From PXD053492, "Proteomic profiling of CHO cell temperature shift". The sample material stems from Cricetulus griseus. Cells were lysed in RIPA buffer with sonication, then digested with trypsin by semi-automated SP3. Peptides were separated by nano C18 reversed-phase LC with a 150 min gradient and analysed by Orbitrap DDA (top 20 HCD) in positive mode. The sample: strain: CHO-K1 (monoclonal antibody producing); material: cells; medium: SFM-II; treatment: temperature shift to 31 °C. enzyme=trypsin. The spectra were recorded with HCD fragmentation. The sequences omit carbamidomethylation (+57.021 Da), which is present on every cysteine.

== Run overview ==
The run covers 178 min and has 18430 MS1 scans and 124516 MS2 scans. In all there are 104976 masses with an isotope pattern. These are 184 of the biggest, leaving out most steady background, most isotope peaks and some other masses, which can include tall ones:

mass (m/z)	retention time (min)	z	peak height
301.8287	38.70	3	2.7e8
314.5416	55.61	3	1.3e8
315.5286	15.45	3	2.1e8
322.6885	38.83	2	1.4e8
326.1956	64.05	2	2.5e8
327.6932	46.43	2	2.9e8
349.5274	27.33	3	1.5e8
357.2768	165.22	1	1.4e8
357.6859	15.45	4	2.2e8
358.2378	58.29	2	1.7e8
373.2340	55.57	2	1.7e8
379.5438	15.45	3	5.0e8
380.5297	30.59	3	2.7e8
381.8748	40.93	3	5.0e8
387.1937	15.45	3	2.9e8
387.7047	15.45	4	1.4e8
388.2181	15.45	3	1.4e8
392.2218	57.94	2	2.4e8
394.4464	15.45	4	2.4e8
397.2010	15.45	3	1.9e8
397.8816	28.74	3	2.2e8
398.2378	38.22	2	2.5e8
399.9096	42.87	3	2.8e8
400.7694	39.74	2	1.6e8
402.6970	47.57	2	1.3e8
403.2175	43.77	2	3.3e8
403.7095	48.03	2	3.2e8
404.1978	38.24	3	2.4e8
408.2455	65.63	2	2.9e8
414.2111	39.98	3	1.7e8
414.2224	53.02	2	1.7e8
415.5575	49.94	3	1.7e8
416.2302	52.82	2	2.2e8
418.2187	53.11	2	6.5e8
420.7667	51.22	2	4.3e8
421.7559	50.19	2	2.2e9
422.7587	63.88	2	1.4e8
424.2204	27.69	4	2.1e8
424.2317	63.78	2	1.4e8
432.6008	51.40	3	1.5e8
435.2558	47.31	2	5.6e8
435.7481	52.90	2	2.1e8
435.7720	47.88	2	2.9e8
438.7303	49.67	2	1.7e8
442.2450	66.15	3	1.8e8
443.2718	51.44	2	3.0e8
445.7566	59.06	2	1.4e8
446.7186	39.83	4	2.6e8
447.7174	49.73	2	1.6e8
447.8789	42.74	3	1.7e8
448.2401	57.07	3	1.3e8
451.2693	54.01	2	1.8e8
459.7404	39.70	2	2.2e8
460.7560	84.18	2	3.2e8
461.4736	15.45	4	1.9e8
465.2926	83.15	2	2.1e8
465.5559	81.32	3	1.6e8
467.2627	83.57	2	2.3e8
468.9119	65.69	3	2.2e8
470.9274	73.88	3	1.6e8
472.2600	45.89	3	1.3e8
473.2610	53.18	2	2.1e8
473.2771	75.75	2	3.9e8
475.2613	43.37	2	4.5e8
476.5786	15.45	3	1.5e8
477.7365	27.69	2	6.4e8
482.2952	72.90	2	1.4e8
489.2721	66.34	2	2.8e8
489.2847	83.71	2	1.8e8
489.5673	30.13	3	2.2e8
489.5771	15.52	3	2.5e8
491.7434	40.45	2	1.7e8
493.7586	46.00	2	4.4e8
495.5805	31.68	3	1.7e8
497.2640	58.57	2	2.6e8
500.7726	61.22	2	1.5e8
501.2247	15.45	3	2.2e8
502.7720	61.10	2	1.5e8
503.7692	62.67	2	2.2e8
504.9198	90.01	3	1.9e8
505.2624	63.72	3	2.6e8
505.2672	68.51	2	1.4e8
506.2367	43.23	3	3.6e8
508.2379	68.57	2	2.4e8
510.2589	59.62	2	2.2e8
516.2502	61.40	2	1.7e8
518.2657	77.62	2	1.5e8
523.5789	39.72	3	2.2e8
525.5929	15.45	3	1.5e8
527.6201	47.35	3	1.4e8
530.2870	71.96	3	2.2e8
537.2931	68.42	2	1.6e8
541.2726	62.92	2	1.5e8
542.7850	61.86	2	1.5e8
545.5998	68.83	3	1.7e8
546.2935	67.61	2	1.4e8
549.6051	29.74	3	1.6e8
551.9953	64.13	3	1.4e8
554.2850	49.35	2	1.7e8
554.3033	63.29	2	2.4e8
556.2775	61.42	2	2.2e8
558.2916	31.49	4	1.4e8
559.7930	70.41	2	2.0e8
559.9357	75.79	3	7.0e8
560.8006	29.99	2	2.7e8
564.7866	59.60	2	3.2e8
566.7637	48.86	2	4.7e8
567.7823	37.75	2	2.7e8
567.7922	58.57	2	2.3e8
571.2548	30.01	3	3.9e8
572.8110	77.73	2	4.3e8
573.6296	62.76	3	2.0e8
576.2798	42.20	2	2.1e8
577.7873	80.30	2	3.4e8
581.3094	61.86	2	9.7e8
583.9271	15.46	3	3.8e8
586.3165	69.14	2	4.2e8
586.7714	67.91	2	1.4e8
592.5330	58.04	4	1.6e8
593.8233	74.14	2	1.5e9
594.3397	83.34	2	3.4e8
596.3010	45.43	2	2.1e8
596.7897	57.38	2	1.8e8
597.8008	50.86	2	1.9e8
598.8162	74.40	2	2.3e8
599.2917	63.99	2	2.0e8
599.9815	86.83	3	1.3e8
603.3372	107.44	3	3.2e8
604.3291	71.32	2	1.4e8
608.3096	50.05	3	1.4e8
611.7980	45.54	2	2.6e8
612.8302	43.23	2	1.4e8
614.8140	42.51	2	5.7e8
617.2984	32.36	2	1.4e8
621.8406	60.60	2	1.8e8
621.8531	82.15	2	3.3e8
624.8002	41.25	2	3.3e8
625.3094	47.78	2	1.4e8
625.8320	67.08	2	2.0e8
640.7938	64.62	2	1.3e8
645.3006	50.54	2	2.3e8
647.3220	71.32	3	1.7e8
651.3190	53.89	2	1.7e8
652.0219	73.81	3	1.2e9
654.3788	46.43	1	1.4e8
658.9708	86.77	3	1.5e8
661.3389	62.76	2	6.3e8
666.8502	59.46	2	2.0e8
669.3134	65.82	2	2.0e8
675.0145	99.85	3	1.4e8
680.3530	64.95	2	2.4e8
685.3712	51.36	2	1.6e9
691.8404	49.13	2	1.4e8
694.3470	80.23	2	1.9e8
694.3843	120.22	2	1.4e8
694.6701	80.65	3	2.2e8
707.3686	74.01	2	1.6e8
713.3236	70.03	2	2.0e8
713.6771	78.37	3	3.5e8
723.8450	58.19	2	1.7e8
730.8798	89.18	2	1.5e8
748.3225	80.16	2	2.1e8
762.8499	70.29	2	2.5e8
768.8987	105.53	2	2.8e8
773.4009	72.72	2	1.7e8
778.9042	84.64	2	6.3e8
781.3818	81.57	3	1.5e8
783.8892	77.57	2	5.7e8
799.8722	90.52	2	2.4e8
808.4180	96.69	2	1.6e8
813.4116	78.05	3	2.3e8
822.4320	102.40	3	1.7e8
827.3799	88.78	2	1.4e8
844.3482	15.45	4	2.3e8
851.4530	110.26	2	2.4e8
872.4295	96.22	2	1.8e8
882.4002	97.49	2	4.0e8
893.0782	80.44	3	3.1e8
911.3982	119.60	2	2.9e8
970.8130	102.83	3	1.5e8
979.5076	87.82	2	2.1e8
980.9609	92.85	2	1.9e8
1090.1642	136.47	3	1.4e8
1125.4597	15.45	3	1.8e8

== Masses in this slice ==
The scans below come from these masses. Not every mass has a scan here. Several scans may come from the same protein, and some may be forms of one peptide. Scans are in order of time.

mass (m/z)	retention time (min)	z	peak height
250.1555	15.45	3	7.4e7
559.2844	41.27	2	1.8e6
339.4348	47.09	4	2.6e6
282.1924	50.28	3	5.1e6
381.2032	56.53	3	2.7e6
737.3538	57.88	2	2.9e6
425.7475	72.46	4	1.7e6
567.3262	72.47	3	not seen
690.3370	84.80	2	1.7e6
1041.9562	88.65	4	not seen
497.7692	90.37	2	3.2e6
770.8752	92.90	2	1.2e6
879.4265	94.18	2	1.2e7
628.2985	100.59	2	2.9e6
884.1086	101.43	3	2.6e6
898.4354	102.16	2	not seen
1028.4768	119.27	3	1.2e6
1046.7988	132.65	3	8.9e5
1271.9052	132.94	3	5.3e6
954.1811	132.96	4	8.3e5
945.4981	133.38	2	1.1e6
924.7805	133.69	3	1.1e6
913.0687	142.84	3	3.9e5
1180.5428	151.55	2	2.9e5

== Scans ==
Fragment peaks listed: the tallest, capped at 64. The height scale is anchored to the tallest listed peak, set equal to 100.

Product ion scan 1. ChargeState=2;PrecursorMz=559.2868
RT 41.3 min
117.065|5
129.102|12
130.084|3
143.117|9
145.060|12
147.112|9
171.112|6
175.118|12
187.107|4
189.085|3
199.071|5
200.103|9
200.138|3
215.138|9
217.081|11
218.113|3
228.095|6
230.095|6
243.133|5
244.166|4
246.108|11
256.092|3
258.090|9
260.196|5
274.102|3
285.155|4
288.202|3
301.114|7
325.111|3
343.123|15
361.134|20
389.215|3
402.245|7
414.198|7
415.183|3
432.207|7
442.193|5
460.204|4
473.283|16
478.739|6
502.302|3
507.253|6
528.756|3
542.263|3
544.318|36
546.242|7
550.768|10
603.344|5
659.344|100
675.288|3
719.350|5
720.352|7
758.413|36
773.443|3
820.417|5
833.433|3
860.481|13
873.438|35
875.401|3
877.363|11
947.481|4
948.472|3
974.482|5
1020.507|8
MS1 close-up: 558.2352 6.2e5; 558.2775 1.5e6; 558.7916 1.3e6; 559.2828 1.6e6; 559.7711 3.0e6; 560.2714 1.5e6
Labelled peaks: 147.112: y1 +K, 260.196: y2 +L, 603.344: y6, 773.443: y8 +GL, 860.481: y9 +S, 1020.507: y10 +C, 258.090: b2 +PC, 129.102: y1-H2O, 130.084: y1-NH3, 230.095: a2, 550.768: precursor-NH3^2+
Assignment: PCSGLTGANLK
Probability correct: 0.75
Close rivals: PCSGLTGANIK (0.10)
The sequence fits with Ile and with Leu.
From: G1 to S phase transition 1 (Gspt1, A0A8C2QF63)

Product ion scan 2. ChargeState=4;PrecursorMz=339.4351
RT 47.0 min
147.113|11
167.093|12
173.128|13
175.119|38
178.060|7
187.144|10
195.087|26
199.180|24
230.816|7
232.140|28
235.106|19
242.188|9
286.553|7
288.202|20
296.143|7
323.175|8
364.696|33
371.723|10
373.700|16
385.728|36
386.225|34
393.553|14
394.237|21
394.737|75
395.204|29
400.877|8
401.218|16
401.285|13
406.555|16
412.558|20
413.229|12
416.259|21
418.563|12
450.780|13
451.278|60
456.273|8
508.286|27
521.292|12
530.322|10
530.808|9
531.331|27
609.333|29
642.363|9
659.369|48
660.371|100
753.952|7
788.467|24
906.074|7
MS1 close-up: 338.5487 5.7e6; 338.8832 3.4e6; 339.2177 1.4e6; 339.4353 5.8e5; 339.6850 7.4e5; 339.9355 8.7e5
Labelled peaks: 175.119: y1 +R, 232.140: y2 +G, 395.204: y3 +Y, 508.286: y4 +L, 418.563: y11^3+, 609.333: b6, 373.700: b7^2+ +H, 521.292: y9-H2O^2+, 364.696: b7-H2O^2+
Assignment: TGHSLLHTLYGR
Probability correct: 0.99
From: Succinate dehydrogenase [ubiquinone] flavoprotein subunit, mitochondrial (Sdha, A0A3L7I877)

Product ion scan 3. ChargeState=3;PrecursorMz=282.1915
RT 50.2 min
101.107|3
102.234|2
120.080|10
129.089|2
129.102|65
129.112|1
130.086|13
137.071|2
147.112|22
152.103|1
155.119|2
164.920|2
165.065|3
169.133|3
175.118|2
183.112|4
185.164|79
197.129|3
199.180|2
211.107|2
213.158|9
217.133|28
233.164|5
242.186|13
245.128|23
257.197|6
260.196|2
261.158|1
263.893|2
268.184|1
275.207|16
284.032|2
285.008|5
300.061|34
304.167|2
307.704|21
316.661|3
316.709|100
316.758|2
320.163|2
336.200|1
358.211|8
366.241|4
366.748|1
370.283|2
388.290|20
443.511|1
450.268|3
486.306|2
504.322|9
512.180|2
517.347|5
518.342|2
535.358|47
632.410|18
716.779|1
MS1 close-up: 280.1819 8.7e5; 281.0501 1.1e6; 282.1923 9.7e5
Labelled peaks: 147.112: y1 +K, 275.207: y2 +K, 388.290: y3 +L, 535.358: y4 +F, 268.184: y4^2+, 632.410: y5 +P, 316.709: y5^2+, 366.241: y6^2+ +V, 213.158: b2 +LV, 129.102: y1-H2O, 130.086: y1-NH3, 257.197: y2-H2O, 517.347: y4-H2O, 185.164: a2, 169.133: internal VP-CO, 197.129: internal VP, 217.133: internal PF-CO, 233.164: internal FL-CO, 242.186: internal LK, 245.128: internal PF, 261.158: internal FL, 358.211: internal PFL, 486.306: internal PFLK, 101.107: Imm-K, 120.080: Imm-F
Assignment: LVPFLKK
Probability correct: 0.99
From: G1 to S phase transition 1 (Gspt1, A0A8C2QF63)

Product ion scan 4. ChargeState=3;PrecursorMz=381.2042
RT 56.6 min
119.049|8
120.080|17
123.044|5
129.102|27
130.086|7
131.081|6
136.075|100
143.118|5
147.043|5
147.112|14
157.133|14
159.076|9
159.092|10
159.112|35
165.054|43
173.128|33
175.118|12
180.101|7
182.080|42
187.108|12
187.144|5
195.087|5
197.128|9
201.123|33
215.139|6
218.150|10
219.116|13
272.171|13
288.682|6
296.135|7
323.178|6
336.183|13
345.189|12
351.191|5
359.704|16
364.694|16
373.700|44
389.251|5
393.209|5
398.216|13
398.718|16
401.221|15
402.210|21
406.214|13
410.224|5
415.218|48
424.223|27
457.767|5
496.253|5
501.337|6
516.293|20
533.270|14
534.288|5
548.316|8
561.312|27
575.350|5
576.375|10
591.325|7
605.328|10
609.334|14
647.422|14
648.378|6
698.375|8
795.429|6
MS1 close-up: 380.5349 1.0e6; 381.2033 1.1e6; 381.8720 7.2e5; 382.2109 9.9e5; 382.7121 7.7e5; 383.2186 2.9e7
Relative to scan 2, the neutral mass is about 213.12 Da lighter. The peaks in common include scan 2's b6 and b7^2+. Shifted by that mass: that scan's y3 to 182.080 (y1 here).
Labelled peaks: 182.080: y1 +Y, 533.270: y4 +HTL, 159.076: b2 +TG, 296.135: b3 +H, 496.253: b5 +SL, 609.334: b6 +L, 373.700: b7^2+ +H, 424.223: b8^2+ +T, 591.325: b6-H2O, 364.694: b7-H2O^2+, 415.218: b8-H2O^2+, 131.081: a2, 136.075: Imm-Y
Assignment: TGHSLLHTLY
Probability correct: 0.99
From: Succinate dehydrogenase [ubiquinone] flavoprotein subunit, mitochondrial (Sdha, A0A3L7I877)

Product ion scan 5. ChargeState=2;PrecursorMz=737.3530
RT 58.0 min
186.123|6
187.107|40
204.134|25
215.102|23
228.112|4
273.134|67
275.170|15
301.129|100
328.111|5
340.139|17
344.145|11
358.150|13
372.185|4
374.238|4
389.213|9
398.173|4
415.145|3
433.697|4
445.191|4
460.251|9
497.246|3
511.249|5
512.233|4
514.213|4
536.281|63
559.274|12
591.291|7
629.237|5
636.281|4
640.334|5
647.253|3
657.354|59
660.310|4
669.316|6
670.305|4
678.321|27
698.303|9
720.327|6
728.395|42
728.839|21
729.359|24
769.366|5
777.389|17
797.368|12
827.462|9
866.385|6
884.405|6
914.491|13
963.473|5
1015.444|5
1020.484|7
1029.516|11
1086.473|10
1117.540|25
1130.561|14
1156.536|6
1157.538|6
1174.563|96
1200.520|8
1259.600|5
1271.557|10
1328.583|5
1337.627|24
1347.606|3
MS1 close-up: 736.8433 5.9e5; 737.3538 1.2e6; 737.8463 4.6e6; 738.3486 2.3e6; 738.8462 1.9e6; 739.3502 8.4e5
Labelled peaks: 374.238: y3 +NLK, 657.354: y6 +PGE, 728.395: y7 +A, 827.462: y8 +V, 914.491: y9 +S, 1029.516: y10 +D, 1130.561: y11 +T, 1259.600: y12 +E, 215.102: b2 +DV, 344.145: b3 +E, 445.191: b4 +T, 647.253: b6 +DS, 640.334: y6-NH3, 629.237: b6-H2O, 187.107: a2, 728.839: precursor-NH3^2+, 511.249: internal PGENL
Assignment: DVETDSVAPGENLK
Probability correct: 0.99
From: G1 to S phase transition 1 (Gspt1, A0A8C2QF63)

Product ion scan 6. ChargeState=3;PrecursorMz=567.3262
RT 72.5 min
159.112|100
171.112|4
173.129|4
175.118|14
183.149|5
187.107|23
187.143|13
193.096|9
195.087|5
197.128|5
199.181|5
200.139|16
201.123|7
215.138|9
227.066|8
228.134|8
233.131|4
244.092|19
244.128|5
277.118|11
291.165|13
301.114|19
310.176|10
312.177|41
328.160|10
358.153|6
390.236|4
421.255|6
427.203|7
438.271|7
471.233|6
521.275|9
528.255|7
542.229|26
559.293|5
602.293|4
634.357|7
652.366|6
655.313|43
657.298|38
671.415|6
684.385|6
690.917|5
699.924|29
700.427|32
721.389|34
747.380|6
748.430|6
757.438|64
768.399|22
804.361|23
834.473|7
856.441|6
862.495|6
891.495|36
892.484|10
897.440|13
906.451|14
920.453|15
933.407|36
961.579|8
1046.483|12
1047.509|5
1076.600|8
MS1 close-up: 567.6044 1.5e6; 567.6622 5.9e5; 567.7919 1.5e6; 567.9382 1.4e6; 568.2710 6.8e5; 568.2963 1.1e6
Labelled peaks: 310.176: y2 +YK, 438.271: y3 +K, 652.366: y5 +VD, 862.495: y7 +PI, 671.415: y11^2+, 699.924: y12^2+ +G, 757.438: y13^2+ +D, 187.107: b2 +SV, 634.357: y5-H2O, 748.430: y6-NH3, 690.917: y12-H2O^2+, 159.112: a2, 700.427: y12^2+ M+1
Assignment: SVDGPIRLPIVDKYK
Probability correct: 0.99
From: G1 to S phase transition 1 (Gspt1, A0A8C2QF63)
Further peaks fit a co-eluting peptide: DQGLSIMVSGK (2+), giving 244.092: b2, 291.165: y3, 301.114: b3, 390.236: y4, 521.275: y5, 721.389: y7, 834.473: y8, 891.495: y9

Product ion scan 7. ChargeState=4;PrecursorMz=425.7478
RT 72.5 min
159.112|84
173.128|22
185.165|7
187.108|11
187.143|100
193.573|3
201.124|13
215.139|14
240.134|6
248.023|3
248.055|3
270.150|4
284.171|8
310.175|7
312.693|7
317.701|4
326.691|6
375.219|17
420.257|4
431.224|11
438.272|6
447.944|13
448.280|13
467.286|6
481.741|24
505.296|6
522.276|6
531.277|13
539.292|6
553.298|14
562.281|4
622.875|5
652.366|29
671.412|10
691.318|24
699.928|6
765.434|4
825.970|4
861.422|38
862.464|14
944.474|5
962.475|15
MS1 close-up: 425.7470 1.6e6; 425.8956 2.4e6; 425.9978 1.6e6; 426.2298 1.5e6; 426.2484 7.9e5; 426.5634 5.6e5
The same neutral mass as scan 6, in a different charge state and at about the same time. Recurring here: scan 6's b2, y2, y3, y5, y11^2+ and y12^2+.
Labelled peaks: 310.175: y2 +YK, 438.272: y3 +K, 553.298: y4 +D, 652.366: y5 +V, 326.691: y5^2+, 671.412: y11^2+, 447.944: y11^3+, 699.928: y12^2+ +G, 505.296: y13^3+ +D, 187.108: b2 +SV, 159.112: a2, 448.280: y11^3+ M+1
Assignment: SVDGPIRLPIVDKYK
Probability correct: 0.99
From: G1 to S phase transition 1 (Gspt1, A0A8C2QF63)

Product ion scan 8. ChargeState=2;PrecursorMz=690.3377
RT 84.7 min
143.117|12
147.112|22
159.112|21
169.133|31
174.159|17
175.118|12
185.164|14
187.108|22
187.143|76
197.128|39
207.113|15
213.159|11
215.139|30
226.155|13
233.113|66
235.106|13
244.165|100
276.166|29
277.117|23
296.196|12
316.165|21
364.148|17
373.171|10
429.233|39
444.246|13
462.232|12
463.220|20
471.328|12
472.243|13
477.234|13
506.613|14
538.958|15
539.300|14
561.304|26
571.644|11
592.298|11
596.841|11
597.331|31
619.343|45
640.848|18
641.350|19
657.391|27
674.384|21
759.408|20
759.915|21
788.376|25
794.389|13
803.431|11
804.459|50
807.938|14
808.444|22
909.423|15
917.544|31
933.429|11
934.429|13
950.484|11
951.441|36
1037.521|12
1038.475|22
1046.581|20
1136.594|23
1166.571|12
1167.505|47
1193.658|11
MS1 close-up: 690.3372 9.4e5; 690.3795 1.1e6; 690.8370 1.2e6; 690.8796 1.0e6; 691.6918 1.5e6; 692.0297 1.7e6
Labelled peaks: 233.113: y2 +VD, 429.233: y4 +PV, 592.298: y5 +Y, 187.108: b2 +VS, 472.243: b5 +DGI, 788.376: b8 +STQ, 951.441: b9 +Y, 933.429: b9-H2O, 934.429: b9-NH3, 159.112: a2, 444.246: a5
Assignment: VSDGISTQYPVVD
Probability correct: 0.80
From: Succinate dehydrogenase [ubiquinone] flavoprotein subunit, mitochondrial (Sdha, A0A3L7I877), if the peptide is right

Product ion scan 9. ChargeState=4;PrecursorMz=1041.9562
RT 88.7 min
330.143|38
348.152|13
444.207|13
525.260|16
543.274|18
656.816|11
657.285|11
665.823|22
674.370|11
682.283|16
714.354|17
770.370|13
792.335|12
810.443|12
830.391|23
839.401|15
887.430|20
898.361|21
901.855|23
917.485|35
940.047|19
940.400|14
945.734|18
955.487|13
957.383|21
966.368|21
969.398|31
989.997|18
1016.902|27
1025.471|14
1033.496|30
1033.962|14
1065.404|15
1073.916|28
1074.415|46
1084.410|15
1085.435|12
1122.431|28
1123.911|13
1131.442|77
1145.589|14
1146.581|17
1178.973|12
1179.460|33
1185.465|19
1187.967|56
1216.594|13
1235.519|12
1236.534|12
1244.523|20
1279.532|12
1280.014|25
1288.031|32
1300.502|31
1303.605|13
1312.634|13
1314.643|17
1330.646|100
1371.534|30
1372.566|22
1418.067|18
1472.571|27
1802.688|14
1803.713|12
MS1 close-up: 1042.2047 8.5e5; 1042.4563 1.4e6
Labelled peaks: 682.283: y6, 898.361: y8 +SE, 969.398: y9 +A, 1084.410: y10 +D, 1185.465: y11 +T, 1300.502: y12 +D, 1371.534: y13 +A, 1472.571: y14 +T, 1802.688: y17 +SDQ, 901.855: y17^2+, 966.368: y18^2+ +E, 1016.902: y19^2+ +T, 1073.916: y20^2+ +N, 1131.442: y21^2+ +D, 1187.967: y22^2+ +L, 792.335: y22^3+, 1244.523: y23^2+ +L, 1288.031: y24^2+ +S, 1418.067: y26^2+ +PY, 945.734: y26^3+, 674.370: b7, 917.485: b9 +KD, 1216.594: b12 +PDS, 1330.646: b13 +N, 665.823: b13^2+, 714.354: b14^2+ +P, 839.401: b16^2+ +YS, 1236.534: b35^3+, 957.383: y18-H2O^2+, 1065.404: y20-NH3^2+, 1122.431: y21-H2O^2+, 1178.973: y22-H2O^2+, 1179.460: y22-NH3^2+, 1235.519: y23-H2O^2+, 1279.532: y24-NH3^2+, 444.207: b5-H2O, 543.274: b6-H2O, 1312.634: b13-H2O, 656.816: b13-H2O^2+, 830.391: b16-H2O^2+, 887.430: b17-NH3^2+, 330.143: internal PYS-H2O, 348.152: internal PYS, 1074.415: y20^2+ M+1
Assignment: SSISSVLKDPDSNPYSLLDNTESDQTADTDASESHHSTN
Probability correct: 0.99
From: RNA-binding protein FXR1 (FXR1, O70523)

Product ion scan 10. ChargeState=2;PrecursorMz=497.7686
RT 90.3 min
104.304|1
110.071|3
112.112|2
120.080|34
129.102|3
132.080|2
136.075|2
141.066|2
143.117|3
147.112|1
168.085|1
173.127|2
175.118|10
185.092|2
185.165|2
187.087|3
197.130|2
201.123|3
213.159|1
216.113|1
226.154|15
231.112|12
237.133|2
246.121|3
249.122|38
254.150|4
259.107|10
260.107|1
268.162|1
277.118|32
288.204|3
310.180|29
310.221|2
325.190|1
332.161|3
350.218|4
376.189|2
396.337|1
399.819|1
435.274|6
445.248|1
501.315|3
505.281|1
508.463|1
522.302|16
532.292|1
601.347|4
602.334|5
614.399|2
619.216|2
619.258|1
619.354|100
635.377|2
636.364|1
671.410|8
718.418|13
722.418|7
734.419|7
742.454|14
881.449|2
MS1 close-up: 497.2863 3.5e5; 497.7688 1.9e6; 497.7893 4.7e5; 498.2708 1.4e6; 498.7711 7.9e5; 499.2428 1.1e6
Labelled peaks: 175.118: y1 +R, 288.204: y2 +L, 435.274: y3 +F, 522.302: y4 +S, 619.354: y5 +P, 310.180: y5^2+, 718.418: y6 +V, 277.118: b2 +EF, 376.189: b3 +V, 505.281: y4-NH3, 601.347: y5-H2O, 602.334: y5-NH3, 259.107: b2-H2O, 249.122: a2, 185.092: internal PS, 332.161: internal PSF, 120.080: Imm-F
Assignment: EFVPSFLR
Probability correct: 0.99
From: G1 to S phase transition 1 (Gspt1, A0A8C2QF63)

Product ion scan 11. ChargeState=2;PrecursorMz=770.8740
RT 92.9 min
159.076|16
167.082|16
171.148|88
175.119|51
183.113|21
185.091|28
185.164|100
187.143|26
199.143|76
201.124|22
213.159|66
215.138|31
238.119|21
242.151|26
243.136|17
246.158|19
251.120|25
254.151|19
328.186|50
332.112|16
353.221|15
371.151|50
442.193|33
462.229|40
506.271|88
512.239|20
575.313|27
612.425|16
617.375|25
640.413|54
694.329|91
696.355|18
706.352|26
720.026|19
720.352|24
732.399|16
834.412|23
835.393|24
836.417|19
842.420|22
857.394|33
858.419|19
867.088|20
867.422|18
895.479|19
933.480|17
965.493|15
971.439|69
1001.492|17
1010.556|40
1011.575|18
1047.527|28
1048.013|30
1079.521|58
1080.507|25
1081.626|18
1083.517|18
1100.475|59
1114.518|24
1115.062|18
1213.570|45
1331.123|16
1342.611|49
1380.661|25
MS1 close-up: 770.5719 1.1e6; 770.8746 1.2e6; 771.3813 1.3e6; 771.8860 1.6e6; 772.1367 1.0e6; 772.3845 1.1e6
Labelled peaks: 175.119: y1 +R, 506.271: y4 +PFS, 694.329: y6 +GM, 857.394: y7 +Y, 971.439: y8 +N, 1100.475: y9 +E, 1213.570: y10 +L, 1342.611: y11 +E, 199.143: b2 +VV, 328.186: b3 +E, 1114.518: b10-H2O, 171.148: a2
Assignment: VVELENYGMPFSR
Probability correct: 0.99
From: Succinate dehydrogenase [ubiquinone] flavoprotein subunit, mitochondrial (Sdha, A0A3L7I877)

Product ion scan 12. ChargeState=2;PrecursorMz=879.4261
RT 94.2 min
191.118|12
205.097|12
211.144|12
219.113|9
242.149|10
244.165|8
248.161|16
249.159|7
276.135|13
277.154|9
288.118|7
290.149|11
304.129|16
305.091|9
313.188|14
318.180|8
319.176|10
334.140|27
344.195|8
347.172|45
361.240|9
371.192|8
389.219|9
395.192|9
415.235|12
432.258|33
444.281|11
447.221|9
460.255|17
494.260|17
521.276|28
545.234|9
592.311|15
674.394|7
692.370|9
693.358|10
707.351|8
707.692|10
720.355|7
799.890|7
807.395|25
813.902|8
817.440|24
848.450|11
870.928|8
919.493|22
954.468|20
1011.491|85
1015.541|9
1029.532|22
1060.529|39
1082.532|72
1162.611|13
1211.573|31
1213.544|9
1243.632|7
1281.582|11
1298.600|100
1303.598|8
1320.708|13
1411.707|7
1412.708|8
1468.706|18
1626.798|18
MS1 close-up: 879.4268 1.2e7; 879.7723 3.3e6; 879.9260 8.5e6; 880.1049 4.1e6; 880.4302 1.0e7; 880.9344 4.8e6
Labelled peaks: 248.161: y2 +TK, 361.240: y3 +L, 521.276: y4 +C, 592.311: y5 +A, 693.358: y6 +T, 807.395: y7 +N, 954.468: y8 +F, 1011.491: y9 +G, 1082.532: y10 +A, 1211.573: y11 +E, 1298.600: y12 +S, 1468.706: y14 +GL, 290.149: b3 +AAF, 347.172: b4 +G, 460.255: b5 +L, 1281.582: y12-NH3, 319.176: a4, 432.258: a5, 191.118: internal AF-CO, 205.097: internal FG, 219.113: internal AF, 276.135: internal AFG, 288.118: internal SEA, 318.180: internal FGL, 389.219: internal AFGL
Assignment: AAFGLSEAGFNTACLTK
Probability correct: 0.99
From: Succinate dehydrogenase [ubiquinone] flavoprotein subunit, mitochondrial (Sdha, A0A3L7I877)

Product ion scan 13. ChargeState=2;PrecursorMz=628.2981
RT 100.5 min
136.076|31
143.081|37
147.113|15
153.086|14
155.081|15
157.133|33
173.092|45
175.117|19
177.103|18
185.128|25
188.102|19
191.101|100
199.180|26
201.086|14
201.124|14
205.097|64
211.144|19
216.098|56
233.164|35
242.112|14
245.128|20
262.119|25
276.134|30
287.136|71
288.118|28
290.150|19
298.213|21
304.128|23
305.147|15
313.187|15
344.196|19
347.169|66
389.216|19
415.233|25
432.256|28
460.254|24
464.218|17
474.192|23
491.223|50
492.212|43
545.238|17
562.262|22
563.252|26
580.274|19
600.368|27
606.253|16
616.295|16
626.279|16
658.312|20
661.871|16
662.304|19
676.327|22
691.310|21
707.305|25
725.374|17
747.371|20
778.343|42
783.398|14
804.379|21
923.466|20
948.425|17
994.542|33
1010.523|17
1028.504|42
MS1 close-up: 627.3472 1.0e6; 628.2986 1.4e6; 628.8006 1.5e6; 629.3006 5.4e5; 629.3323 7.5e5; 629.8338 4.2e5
Against scan 12, the neutral mass is about 502.26 Da lighter. The peaks in common include scan 12's b3, b4 and b5. Moved by the same mass: that scan's y6 to 191.101 (y2 here), y7 to 305.147 (y3 here), y10 to 580.274 (y6 here).
Labelled peaks: 191.101: y2 +TA, 305.147: y3 +N, 580.274: y6 +AGF, 143.081: b2 +AA, 290.150: b3 +F, 347.169: b4 +G, 460.254: b5 +L, 676.327: b7 +SE, 747.371: b8 +A, 804.379: b9 +G, 173.092: y2-H2O, 287.136: y3-H2O, 288.118: y3-NH3, 491.223: y5-H2O, 492.212: y5-NH3, 562.262: y6-H2O, 563.252: y6-NH3, 691.310: y7-H2O, 778.343: y8-H2O, 948.425: y10-H2O, 658.312: b7-H2O, 432.256: a5, 177.103: internal FG-CO, 188.102: internal NT-CO, 201.086: internal EA, 201.124: internal LS, 205.097: internal FG, 216.098: internal NT, 262.119: internal FN, 276.134: internal AFG, 389.216: internal AFGL
Assignment: AAFGLSEAGFNTA
Probability correct: 0.99
From: Succinate dehydrogenase [ubiquinone] flavoprotein subunit, mitochondrial (Sdha, A0A3L7I877)

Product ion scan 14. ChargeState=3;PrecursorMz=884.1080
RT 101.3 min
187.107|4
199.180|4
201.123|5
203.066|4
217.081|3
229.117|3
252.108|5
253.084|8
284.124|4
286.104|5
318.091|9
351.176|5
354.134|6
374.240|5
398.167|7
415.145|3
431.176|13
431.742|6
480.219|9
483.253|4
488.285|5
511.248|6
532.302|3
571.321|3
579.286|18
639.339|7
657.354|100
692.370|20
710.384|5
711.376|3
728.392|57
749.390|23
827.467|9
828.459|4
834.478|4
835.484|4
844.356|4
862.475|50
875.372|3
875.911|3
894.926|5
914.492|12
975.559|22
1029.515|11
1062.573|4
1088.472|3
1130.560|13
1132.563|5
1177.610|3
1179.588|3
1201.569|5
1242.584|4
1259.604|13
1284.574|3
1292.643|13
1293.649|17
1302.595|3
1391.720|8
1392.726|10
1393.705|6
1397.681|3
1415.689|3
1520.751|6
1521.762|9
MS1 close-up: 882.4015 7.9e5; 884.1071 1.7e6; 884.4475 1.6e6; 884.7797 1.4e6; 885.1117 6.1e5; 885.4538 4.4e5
Relative to scan 5, this peptide measures about 1176.61 Da heavier. The peaks in common include that scan's y3, y6, y7, y8, y9, y10, y11 and y12. Shifted by that mass: that scan's b2 to 1391.720 (b13 here), b3 to 1520.751 (b14 here).
Labelled peaks: 374.240: y3 +NLK, 657.354: y6 +PGE, 728.392: y7 +A, 827.467: y8 +V, 914.492: y9 +S, 1029.515: y10 +D, 1130.560: y11 +T, 1259.604: y12 +E, 894.926: y17^2+, 252.108: b2 +HN, 351.176: b3 +V, 480.219: b4 +E, 579.286: b5 +V, 692.370: b6 +L, 749.390: b7 +G, 862.475: b8 +I, 431.742: b8^2+, 975.559: b9 +L, 488.285: b9^2+, 1177.610: b11 +SD, 1292.643: b12 +D, 1391.720: b13 +V, 1520.751: b14 +E, 639.339: y6-H2O, 710.384: y7-H2O, 1242.584: y12-NH3, 834.478: a8, 187.107: internal SV, 201.123: internal LS, 203.066: internal SD, 217.081: internal TD, 229.117: internal VE, 284.124: internal PGE, 318.091: internal SDD, 398.167: internal PGEN, 431.176: internal LSDD, 511.248: internal PGENL, 835.484: a8 M+1, 1293.649: b12 M+1, 1392.726: b13 M+1, 1521.762: b14 M+1
Assignment: HNVEVLGILSDDVETDSVAPGENLK
Probability correct: 0.99
From: G1 to S phase transition 1 (Gspt1, A0A8C2QF63)

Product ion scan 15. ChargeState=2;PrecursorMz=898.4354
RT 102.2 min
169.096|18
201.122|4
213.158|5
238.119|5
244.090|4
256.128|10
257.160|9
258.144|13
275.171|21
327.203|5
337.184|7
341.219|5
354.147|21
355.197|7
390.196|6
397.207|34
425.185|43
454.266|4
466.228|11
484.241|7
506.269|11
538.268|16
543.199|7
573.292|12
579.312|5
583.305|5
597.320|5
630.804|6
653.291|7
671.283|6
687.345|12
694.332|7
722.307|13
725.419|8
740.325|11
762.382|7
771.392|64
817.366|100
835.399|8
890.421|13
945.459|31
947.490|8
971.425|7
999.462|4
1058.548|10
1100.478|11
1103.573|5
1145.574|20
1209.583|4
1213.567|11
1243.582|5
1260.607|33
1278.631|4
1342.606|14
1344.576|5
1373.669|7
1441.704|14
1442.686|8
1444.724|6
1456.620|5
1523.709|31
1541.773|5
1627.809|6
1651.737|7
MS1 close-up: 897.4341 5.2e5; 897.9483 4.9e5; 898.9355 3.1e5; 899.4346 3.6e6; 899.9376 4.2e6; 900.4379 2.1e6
Compared with scan 11, this peptide measures about 255.12 Da heavier. The peaks in common include scan 11's y4, y6, y8, y9, y10 and y11. Shifted by that mass: scan 11's b2 to 454.266 (b5 here), b3 to 583.305 (b6 here).
Labelled peaks: 506.269: y4, 694.332: y6 +GM, 971.425: y8 +NY, 1100.478: y9 +E, 1213.567: y10 +L, 1342.606: y11 +E, 169.096: b2 +PA, 256.128: b3 +S, 355.197: b4 +V, 454.266: b5 +V, 583.305: b6 +E, 1523.709: y13-NH3, 238.119: b3-H2O, 337.184: b4-H2O, 327.203: a4, 258.144: internal ASV
Assignment: PASVVELENYGMPFSR
Probability correct: 0.99
From: Succinate dehydrogenase [ubiquinone] flavoprotein subunit, mitochondrial (Sdha, A0A3L7I877)

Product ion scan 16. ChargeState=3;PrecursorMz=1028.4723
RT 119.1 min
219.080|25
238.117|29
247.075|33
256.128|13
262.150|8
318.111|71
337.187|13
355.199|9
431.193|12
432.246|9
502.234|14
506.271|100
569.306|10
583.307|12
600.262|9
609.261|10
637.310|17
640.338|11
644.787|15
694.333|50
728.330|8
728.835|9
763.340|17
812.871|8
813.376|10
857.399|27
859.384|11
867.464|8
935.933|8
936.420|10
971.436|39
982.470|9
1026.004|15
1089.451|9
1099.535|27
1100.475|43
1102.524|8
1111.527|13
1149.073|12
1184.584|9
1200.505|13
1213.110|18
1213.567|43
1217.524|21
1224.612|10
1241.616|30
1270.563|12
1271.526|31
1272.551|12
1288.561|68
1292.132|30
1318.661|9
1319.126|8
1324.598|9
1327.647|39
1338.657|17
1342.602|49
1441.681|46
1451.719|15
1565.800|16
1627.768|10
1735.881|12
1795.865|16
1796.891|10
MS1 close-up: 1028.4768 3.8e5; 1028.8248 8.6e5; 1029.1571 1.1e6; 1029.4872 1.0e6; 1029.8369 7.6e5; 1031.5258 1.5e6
Relative to scan 15, this peptide measures about 1287.54 Da heavier. Shared peaks include scan 15's y4, y6, y8, y9, y10 and y11.
Labelled peaks: 262.150: y2 +SR, 506.271: y4 +PF, 637.310: y5 +M, 694.333: y6 +G, 857.399: y7 +Y, 971.436: y8 +N, 1100.475: y9 +E, 1213.567: y10 +L, 1342.602: y11 +E, 1441.681: y12 +V, 1627.768: y14 +SV, 1795.865: y16 +PA, 728.330: b6, 859.384: b7 +M, 1089.451: b9 +TE, 1217.524: b10 +Q, 609.261: b10^2+, 1288.561: b11 +A, 644.787: b11^2+, 728.835: b13^2+ +PA, 935.933: b17^2+, 1324.598: y11-H2O, 1200.505: b10-NH3, 600.262: b10-H2O^2+, 1270.563: b11-H2O, 1271.526: b11-NH3, 763.340: b14-H2O^2+, 812.871: b15-H2O^2+, 813.376: b15-NH3^2+, 238.117: internal PAS-H2O, 256.128: internal PAS, 355.199: internal PASV, 583.307: internal PASVVE
Assignment: QDAIHYMTEQAPASVVELENYGMPFSR
Probability correct: 0.99
From: Succinate dehydrogenase [ubiquinone] flavoprotein subunit, mitochondrial (Sdha, A0A3L7I877)

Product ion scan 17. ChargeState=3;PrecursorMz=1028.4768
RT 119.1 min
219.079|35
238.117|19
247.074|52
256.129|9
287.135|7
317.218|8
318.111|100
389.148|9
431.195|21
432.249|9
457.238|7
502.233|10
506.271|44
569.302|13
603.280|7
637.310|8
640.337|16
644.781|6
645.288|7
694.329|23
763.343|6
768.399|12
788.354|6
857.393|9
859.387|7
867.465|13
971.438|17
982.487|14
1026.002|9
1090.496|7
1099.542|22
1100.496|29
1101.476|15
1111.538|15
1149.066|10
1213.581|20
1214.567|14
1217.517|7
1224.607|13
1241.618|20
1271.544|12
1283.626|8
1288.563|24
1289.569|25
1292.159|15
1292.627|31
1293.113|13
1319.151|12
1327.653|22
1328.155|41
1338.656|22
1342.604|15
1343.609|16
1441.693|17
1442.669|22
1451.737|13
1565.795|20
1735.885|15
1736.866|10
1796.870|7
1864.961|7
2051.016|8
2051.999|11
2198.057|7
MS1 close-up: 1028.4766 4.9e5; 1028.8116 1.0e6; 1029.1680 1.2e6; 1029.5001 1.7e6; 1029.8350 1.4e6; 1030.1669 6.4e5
The same precursor as scan 16 and at about the same time. Recurring here: that scan's y5, y6, y7, y8, y9, y10, y11 and y12.
Labelled peaks: 506.271: y4, 637.310: y5 +M, 694.329: y6 +G, 857.393: y7 +Y, 971.438: y8 +N, 1100.496: y9 +E, 1213.581: y10 +L, 1342.604: y11 +E, 1441.693: y12 +V, 859.387: b7, 1217.517: b10 +TEQ, 1288.563: b11 +A, 644.781: b11^2+, 1289.569: b23^2+, 1271.544: b11-NH3, 763.343: b14-H2O^2+, 287.135: a3, 238.117: internal PAS-H2O, 256.129: internal PAS, 645.288: b11^2+ M+1, 1343.609: y11 M+1
Assignment: QDAIHYMTEQAPASVVELENYGMPFSR
Probability correct: 0.90
From: Succinate dehydrogenase [ubiquinone] flavoprotein subunit, mitochondrial (Sdha, A0A3L7I877)

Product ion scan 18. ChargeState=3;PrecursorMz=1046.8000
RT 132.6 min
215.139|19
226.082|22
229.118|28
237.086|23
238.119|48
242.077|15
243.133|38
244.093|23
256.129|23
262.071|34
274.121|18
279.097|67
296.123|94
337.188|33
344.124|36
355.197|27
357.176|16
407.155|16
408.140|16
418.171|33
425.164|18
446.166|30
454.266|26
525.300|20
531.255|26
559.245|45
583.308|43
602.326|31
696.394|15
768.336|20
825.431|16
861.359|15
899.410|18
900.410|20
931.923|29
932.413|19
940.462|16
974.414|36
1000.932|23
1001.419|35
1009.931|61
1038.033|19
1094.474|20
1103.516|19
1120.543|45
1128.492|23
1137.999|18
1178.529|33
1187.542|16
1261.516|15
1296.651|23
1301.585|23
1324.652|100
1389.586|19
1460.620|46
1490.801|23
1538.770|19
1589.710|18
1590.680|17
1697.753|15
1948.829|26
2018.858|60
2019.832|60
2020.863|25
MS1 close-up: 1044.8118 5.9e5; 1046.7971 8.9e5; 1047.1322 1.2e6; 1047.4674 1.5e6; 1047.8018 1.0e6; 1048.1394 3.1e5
Labelled peaks: 296.123: y2 +NY, 425.164: y3 +E, 1120.543: y10, 446.166: b4, 559.245: b5 +L, 974.414: b17^2+, 2018.858: b18 +A, 1009.931: b18^2+, 279.097: y2-NH3, 407.155: y3-H2O, 408.140: y3-NH3, 1103.516: y10-NH3, 242.077: b3-H2O, 1000.932: b18-H2O^2+, 1001.419: b18-NH3^2+, 1128.492: b21-H2O^2+, 1178.529: b22-NH3^2+, 418.171: a4, 531.255: a5, 238.119: internal PAS-H2O, 256.129: internal PAS, 355.197: internal PASV, 357.176: internal LEN, 454.266: internal PASVV, 583.308: internal PASVVE
Assignment: GSDWLGDQDAIHYMTEQAPASVVELENY
Probability correct: 0.60
From: Succinate dehydrogenase [ubiquinone] flavoprotein subunit, mitochondrial (Sdha, A0A3L7I877), if the peptide is right

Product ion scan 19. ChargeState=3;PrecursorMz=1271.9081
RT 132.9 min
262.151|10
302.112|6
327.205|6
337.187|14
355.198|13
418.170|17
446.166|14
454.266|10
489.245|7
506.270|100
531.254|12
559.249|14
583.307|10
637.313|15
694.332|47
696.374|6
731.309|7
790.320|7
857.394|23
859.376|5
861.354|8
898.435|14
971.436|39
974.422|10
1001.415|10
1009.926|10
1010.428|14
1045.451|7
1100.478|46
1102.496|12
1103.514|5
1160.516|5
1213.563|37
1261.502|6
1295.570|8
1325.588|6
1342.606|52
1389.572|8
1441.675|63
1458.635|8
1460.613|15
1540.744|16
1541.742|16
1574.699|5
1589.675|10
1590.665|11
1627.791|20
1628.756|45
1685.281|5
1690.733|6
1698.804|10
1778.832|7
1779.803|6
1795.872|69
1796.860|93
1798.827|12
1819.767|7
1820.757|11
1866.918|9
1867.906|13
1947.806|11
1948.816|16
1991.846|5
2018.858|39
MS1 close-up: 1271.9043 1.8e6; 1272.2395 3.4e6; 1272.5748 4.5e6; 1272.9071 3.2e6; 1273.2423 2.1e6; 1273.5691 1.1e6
Compared with scan 17, this peptide measures about 730.29 Da heavier. The peaks in common include that scan's y5, y6, y7, y8, y9, y10, y11 and y12. Moved by the same mass, divided by the ion's charge: that scan's b7 to 1589.675 (b14 here), b10 to 1947.806 (b17 here), b11 to 2018.858 (b18 here), b11^2+ to 1009.926 (b18^2+ here).
Labelled peaks: 262.151: y2 +SR, 506.270: y4 +PF, 637.313: y5 +M, 694.332: y6 +G, 857.394: y7 +Y, 971.436: y8 +N, 1100.478: y9 +E, 1213.563: y10 +L, 1342.606: y11 +E, 1441.675: y12 +V, 1540.744: y13 +V, 1627.791: y14 +S, 1698.804: y15 +A, 1795.872: y16 +P, 898.435: y16^2+, 1866.918: y17 +A, 446.166: b4, 559.249: b5 +L, 731.309: b7 +GD, 1295.570: b12, 1458.635: b13 +Y, 1589.675: b14 +M, 1690.733: b15 +T, 1819.767: b16 +E, 1947.806: b17 +Q, 974.422: b17^2+, 2018.858: b18 +A, 1009.926: b18^2+, 489.245: y4-NH3, 1325.588: y11-NH3, 1778.832: y16-NH3, 1001.415: b18-NH3^2+, 418.170: a4, 531.254: a5, 302.112: internal DW, 355.198: internal PASV, 454.266: internal PASVV, 583.307: internal PASVVE, 1010.428: b18^2+ M+1, 1541.742: y13 M+1, 1590.665: b14 M+1, 1796.860: y16 M+1, 1820.757: b16 M+1, 1867.906: y17 M+1, 1948.816: b17 M+1
Assignment: GSDWLGDQDAIHYMTEQAPASVVELENYGMPFSR
Probability correct: 0.99
From: Succinate dehydrogenase [ubiquinone] flavoprotein subunit, mitochondrial (Sdha, A0A3L7I877)

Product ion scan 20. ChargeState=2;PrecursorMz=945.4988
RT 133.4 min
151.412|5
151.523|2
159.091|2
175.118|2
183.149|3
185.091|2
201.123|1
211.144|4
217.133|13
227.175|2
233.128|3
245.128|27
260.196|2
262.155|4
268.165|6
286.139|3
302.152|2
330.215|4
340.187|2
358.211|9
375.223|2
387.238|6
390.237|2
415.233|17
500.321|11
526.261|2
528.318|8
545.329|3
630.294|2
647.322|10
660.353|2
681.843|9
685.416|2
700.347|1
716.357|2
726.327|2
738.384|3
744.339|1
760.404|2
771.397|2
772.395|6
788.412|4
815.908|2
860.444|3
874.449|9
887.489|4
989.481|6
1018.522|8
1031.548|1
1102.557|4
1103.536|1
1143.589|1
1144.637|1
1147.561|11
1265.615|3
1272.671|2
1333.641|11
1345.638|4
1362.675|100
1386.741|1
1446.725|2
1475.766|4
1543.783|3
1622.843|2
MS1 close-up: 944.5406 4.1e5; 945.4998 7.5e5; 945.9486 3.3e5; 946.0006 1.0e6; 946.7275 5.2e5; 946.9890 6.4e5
Labelled peaks: 175.118: y1 +R, 647.322: y5, 760.404: y6 +L, 874.449: y7 +N, 989.481: y8 +D, 1102.557: y9 +L, 1265.615: y10 +Y, 1362.675: y11 +P, 681.843: y11^2+, 1475.766: y12 +I, 738.384: y12^2+, 1622.843: y13 +F, 860.444: y14^2+ +P, 268.165: b3 +GLP, 415.233: b4 +F, 528.318: b5 +I, 630.294: y5-NH3, 1345.638: y11-NH3, 387.238: a4, 500.321: a5, 183.149: internal LP-CO, 211.144: internal LP, 217.133: internal PF-CO, 245.128: internal PF, 358.211: internal LPF, 716.357: internal PYLDNL
Assignment: GLPFIPYLDNLPNFNR
Probability correct: 0.99
From: G1 to S phase transition 1 (Gspt1, A0A8C2QF63)

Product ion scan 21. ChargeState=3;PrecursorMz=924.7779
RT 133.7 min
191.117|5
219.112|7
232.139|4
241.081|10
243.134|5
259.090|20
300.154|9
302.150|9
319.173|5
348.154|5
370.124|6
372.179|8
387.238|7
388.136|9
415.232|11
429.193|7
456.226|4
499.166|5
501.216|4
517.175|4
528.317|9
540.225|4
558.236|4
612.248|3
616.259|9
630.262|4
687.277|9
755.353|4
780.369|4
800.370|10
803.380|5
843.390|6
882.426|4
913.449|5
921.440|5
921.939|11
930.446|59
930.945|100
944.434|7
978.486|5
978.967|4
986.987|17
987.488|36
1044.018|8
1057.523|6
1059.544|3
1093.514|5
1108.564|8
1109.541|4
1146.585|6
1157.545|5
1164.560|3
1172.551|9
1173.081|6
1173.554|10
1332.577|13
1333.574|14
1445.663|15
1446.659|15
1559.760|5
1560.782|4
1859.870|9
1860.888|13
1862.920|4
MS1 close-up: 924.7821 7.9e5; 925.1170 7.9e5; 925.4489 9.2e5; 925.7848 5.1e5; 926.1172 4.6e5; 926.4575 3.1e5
Labelled peaks: 232.139: y2 +GR, 319.173: y3 +S, 456.226: y4 +H, 616.259: y5 +C, 843.390: y7 +NL, 944.434: y8 +T, 1057.523: y9 +L, 1172.551: y10 +D, 1332.577: y11 +C, 1445.663: y12 +L, 1859.870: y16, 930.446: y16^2+, 986.987: y17^2+ +L, 300.154: b3 +GIE, 429.193: b4 +E, 558.236: b5 +E, 687.277: b6 +E, 800.370: b7 +I, 913.449: b8 +L, 302.150: y3-NH3, 921.440: y16-H2O^2+, 921.939: y16-NH3^2+, 978.486: y17-NH3^2+, 540.225: b5-H2O, 370.124: internal EEE-H2O, 388.136: internal EEE, 415.232: internal LPGF, 501.216: internal IEEE, 517.175: internal EEEE, 528.317: internal PGFIL, 930.945: y16^2+ M+1, 987.488: y17^2+ M+1, 1173.554: y10 M+1, 1333.574: y11 M+1, 1446.659: y12 M+1, 1860.888: y16 M+1
Assignment: GIEEEEILPGFILCDLTNLCHSGR
Probability correct: 0.99
From: G1 to S phase transition 1 (Gspt1, A0A8C2QF63)

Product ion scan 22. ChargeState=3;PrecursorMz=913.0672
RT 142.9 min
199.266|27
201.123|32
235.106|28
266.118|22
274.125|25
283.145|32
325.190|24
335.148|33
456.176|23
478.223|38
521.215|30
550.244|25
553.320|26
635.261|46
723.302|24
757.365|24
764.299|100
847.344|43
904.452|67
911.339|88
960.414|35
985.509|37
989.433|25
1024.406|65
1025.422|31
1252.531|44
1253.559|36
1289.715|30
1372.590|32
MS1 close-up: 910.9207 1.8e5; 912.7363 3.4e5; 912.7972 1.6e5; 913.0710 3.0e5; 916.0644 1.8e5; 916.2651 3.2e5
Labelled peaks: 335.148: y2 +CR, 521.215: y4 +GE, 635.261: y5 +N, 764.299: y6 +E, 911.339: y7 +M[Oxidation], 456.176: y7^2+, 1024.406: y8 +L, 1252.531: y10 +DL, 989.433: b8, 235.106: a2
Assignment: FDTSYFVEYFALDLLM[Oxidation]ENGECR selected as M+2
Probability correct: 0.90
From: Succinate dehydrogenase [ubiquinone] flavoprotein subunit, mitochondrial (Sdha, A0A3L7I877)

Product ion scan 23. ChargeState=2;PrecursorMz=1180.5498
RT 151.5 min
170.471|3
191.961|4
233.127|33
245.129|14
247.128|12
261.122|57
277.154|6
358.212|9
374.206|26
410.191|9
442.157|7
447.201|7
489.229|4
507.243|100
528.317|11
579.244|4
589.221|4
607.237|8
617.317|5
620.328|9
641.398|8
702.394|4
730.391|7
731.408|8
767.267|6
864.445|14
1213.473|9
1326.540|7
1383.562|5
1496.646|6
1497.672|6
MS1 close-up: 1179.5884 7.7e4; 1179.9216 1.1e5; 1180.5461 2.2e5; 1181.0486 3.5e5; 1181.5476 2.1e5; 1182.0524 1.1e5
Labelled peaks: 247.128: y2 +LD, 410.191: y3 +Y, 507.243: y4 +P, 620.328: y5 +I, 864.445: y7 +PF, 607.237: b5, 767.267: b6 +C, 1326.540: b10, 1383.562: b11 +G, 1496.646: b12 +L, 489.229: y4-H2O, 442.157: b4-H2O, 589.221: b5-H2O, 233.127: internal PY-CO, 245.129: internal PF, 261.122: internal PY, 277.154: internal YI, 358.212: internal LPF, 374.206: internal IPY, 447.201: internal PWY, 730.391: internal PWYIGL, 731.408: internal PFIPYL
Assignment: EQSDFCPWYIGLPFIPYLD
Probability correct: 0.99
From: G1 to S phase transition 1 (Gspt1, A0A8C2QF63)

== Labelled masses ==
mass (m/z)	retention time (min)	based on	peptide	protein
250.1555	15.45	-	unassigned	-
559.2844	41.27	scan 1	PCSGLTGANLK (I or L uncertain)	Gspt1
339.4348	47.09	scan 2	TGHSLLHTLYGR	Sdha
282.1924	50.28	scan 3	LVPFLKK	Gspt1
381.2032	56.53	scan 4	TGHSLLHTLY	Sdha
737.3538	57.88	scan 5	DVETDSVAPGENLK	Gspt1
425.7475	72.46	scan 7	SVDGPIRLPIVDKYK	Gspt1
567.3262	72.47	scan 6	SVDGPIRLPIVDKYK	Gspt1
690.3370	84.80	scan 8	VSDGISTQYPVVD (uncertain)	Sdha, if the peptide is right
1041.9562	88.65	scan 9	SSISSVLKDPDSNPYSLLDNTESDQTADTDASESHHSTN	FXR1
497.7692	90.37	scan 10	EFVPSFLR	Gspt1
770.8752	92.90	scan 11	VVELENYGMPFSR	Sdha
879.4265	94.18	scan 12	AAFGLSEAGFNTACLTK	Sdha
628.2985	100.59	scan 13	AAFGLSEAGFNTA	Sdha
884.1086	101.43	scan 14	HNVEVLGILSDDVETDSVAPGENLK	Gspt1
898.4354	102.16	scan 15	PASVVELENYGMPFSR	Sdha
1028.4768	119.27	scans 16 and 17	QDAIHYMTEQAPASVVELENYGMPFSR	Sdha
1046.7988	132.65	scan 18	GSDWLGDQDAIHYMTEQAPASVVELENY (uncertain)	Sdha, if the peptide is right
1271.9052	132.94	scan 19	GSDWLGDQDAIHYMTEQAPASVVELENYGMPFSR	Sdha
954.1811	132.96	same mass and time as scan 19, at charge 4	GSDWLGDQDAIHYMTEQAPASVVELENYGMPFSR	Sdha
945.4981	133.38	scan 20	GLPFIPYLDNLPNFNR	Gspt1
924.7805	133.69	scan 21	GIEEEEILPGFILCDLTNLCHSGR	Gspt1
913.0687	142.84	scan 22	FDTSYFVEYFALDLLM[Oxidation]ENGECR selected as M+2	Sdha
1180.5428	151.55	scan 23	EQSDFCPWYIGLPFIPYLD	Gspt1

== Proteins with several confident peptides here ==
- Scans 1, 3, 5, 6, 7, 10, 14, 20, 21 and 23: 9 peptides of G1 to S phase transition 1 (Gspt1, A0A8C2QF63). These scans cover residues 79-86, 375-381, 394-445, 473-497 and 502-525 of its 633 residues.
- Scans 2, 4, 11, 12, 13, 15, 16, 17, 19 and 22: 9 peptides of Succinate dehydrogenase [ubiquinone] flavoprotein subunit, mitochondrial (Sdha, A0A3L7I877). These scans cover residues 76-92, 129-162, 196-207 and 211-232 of its 664 residues. Scans 8 and 18 may belong here too.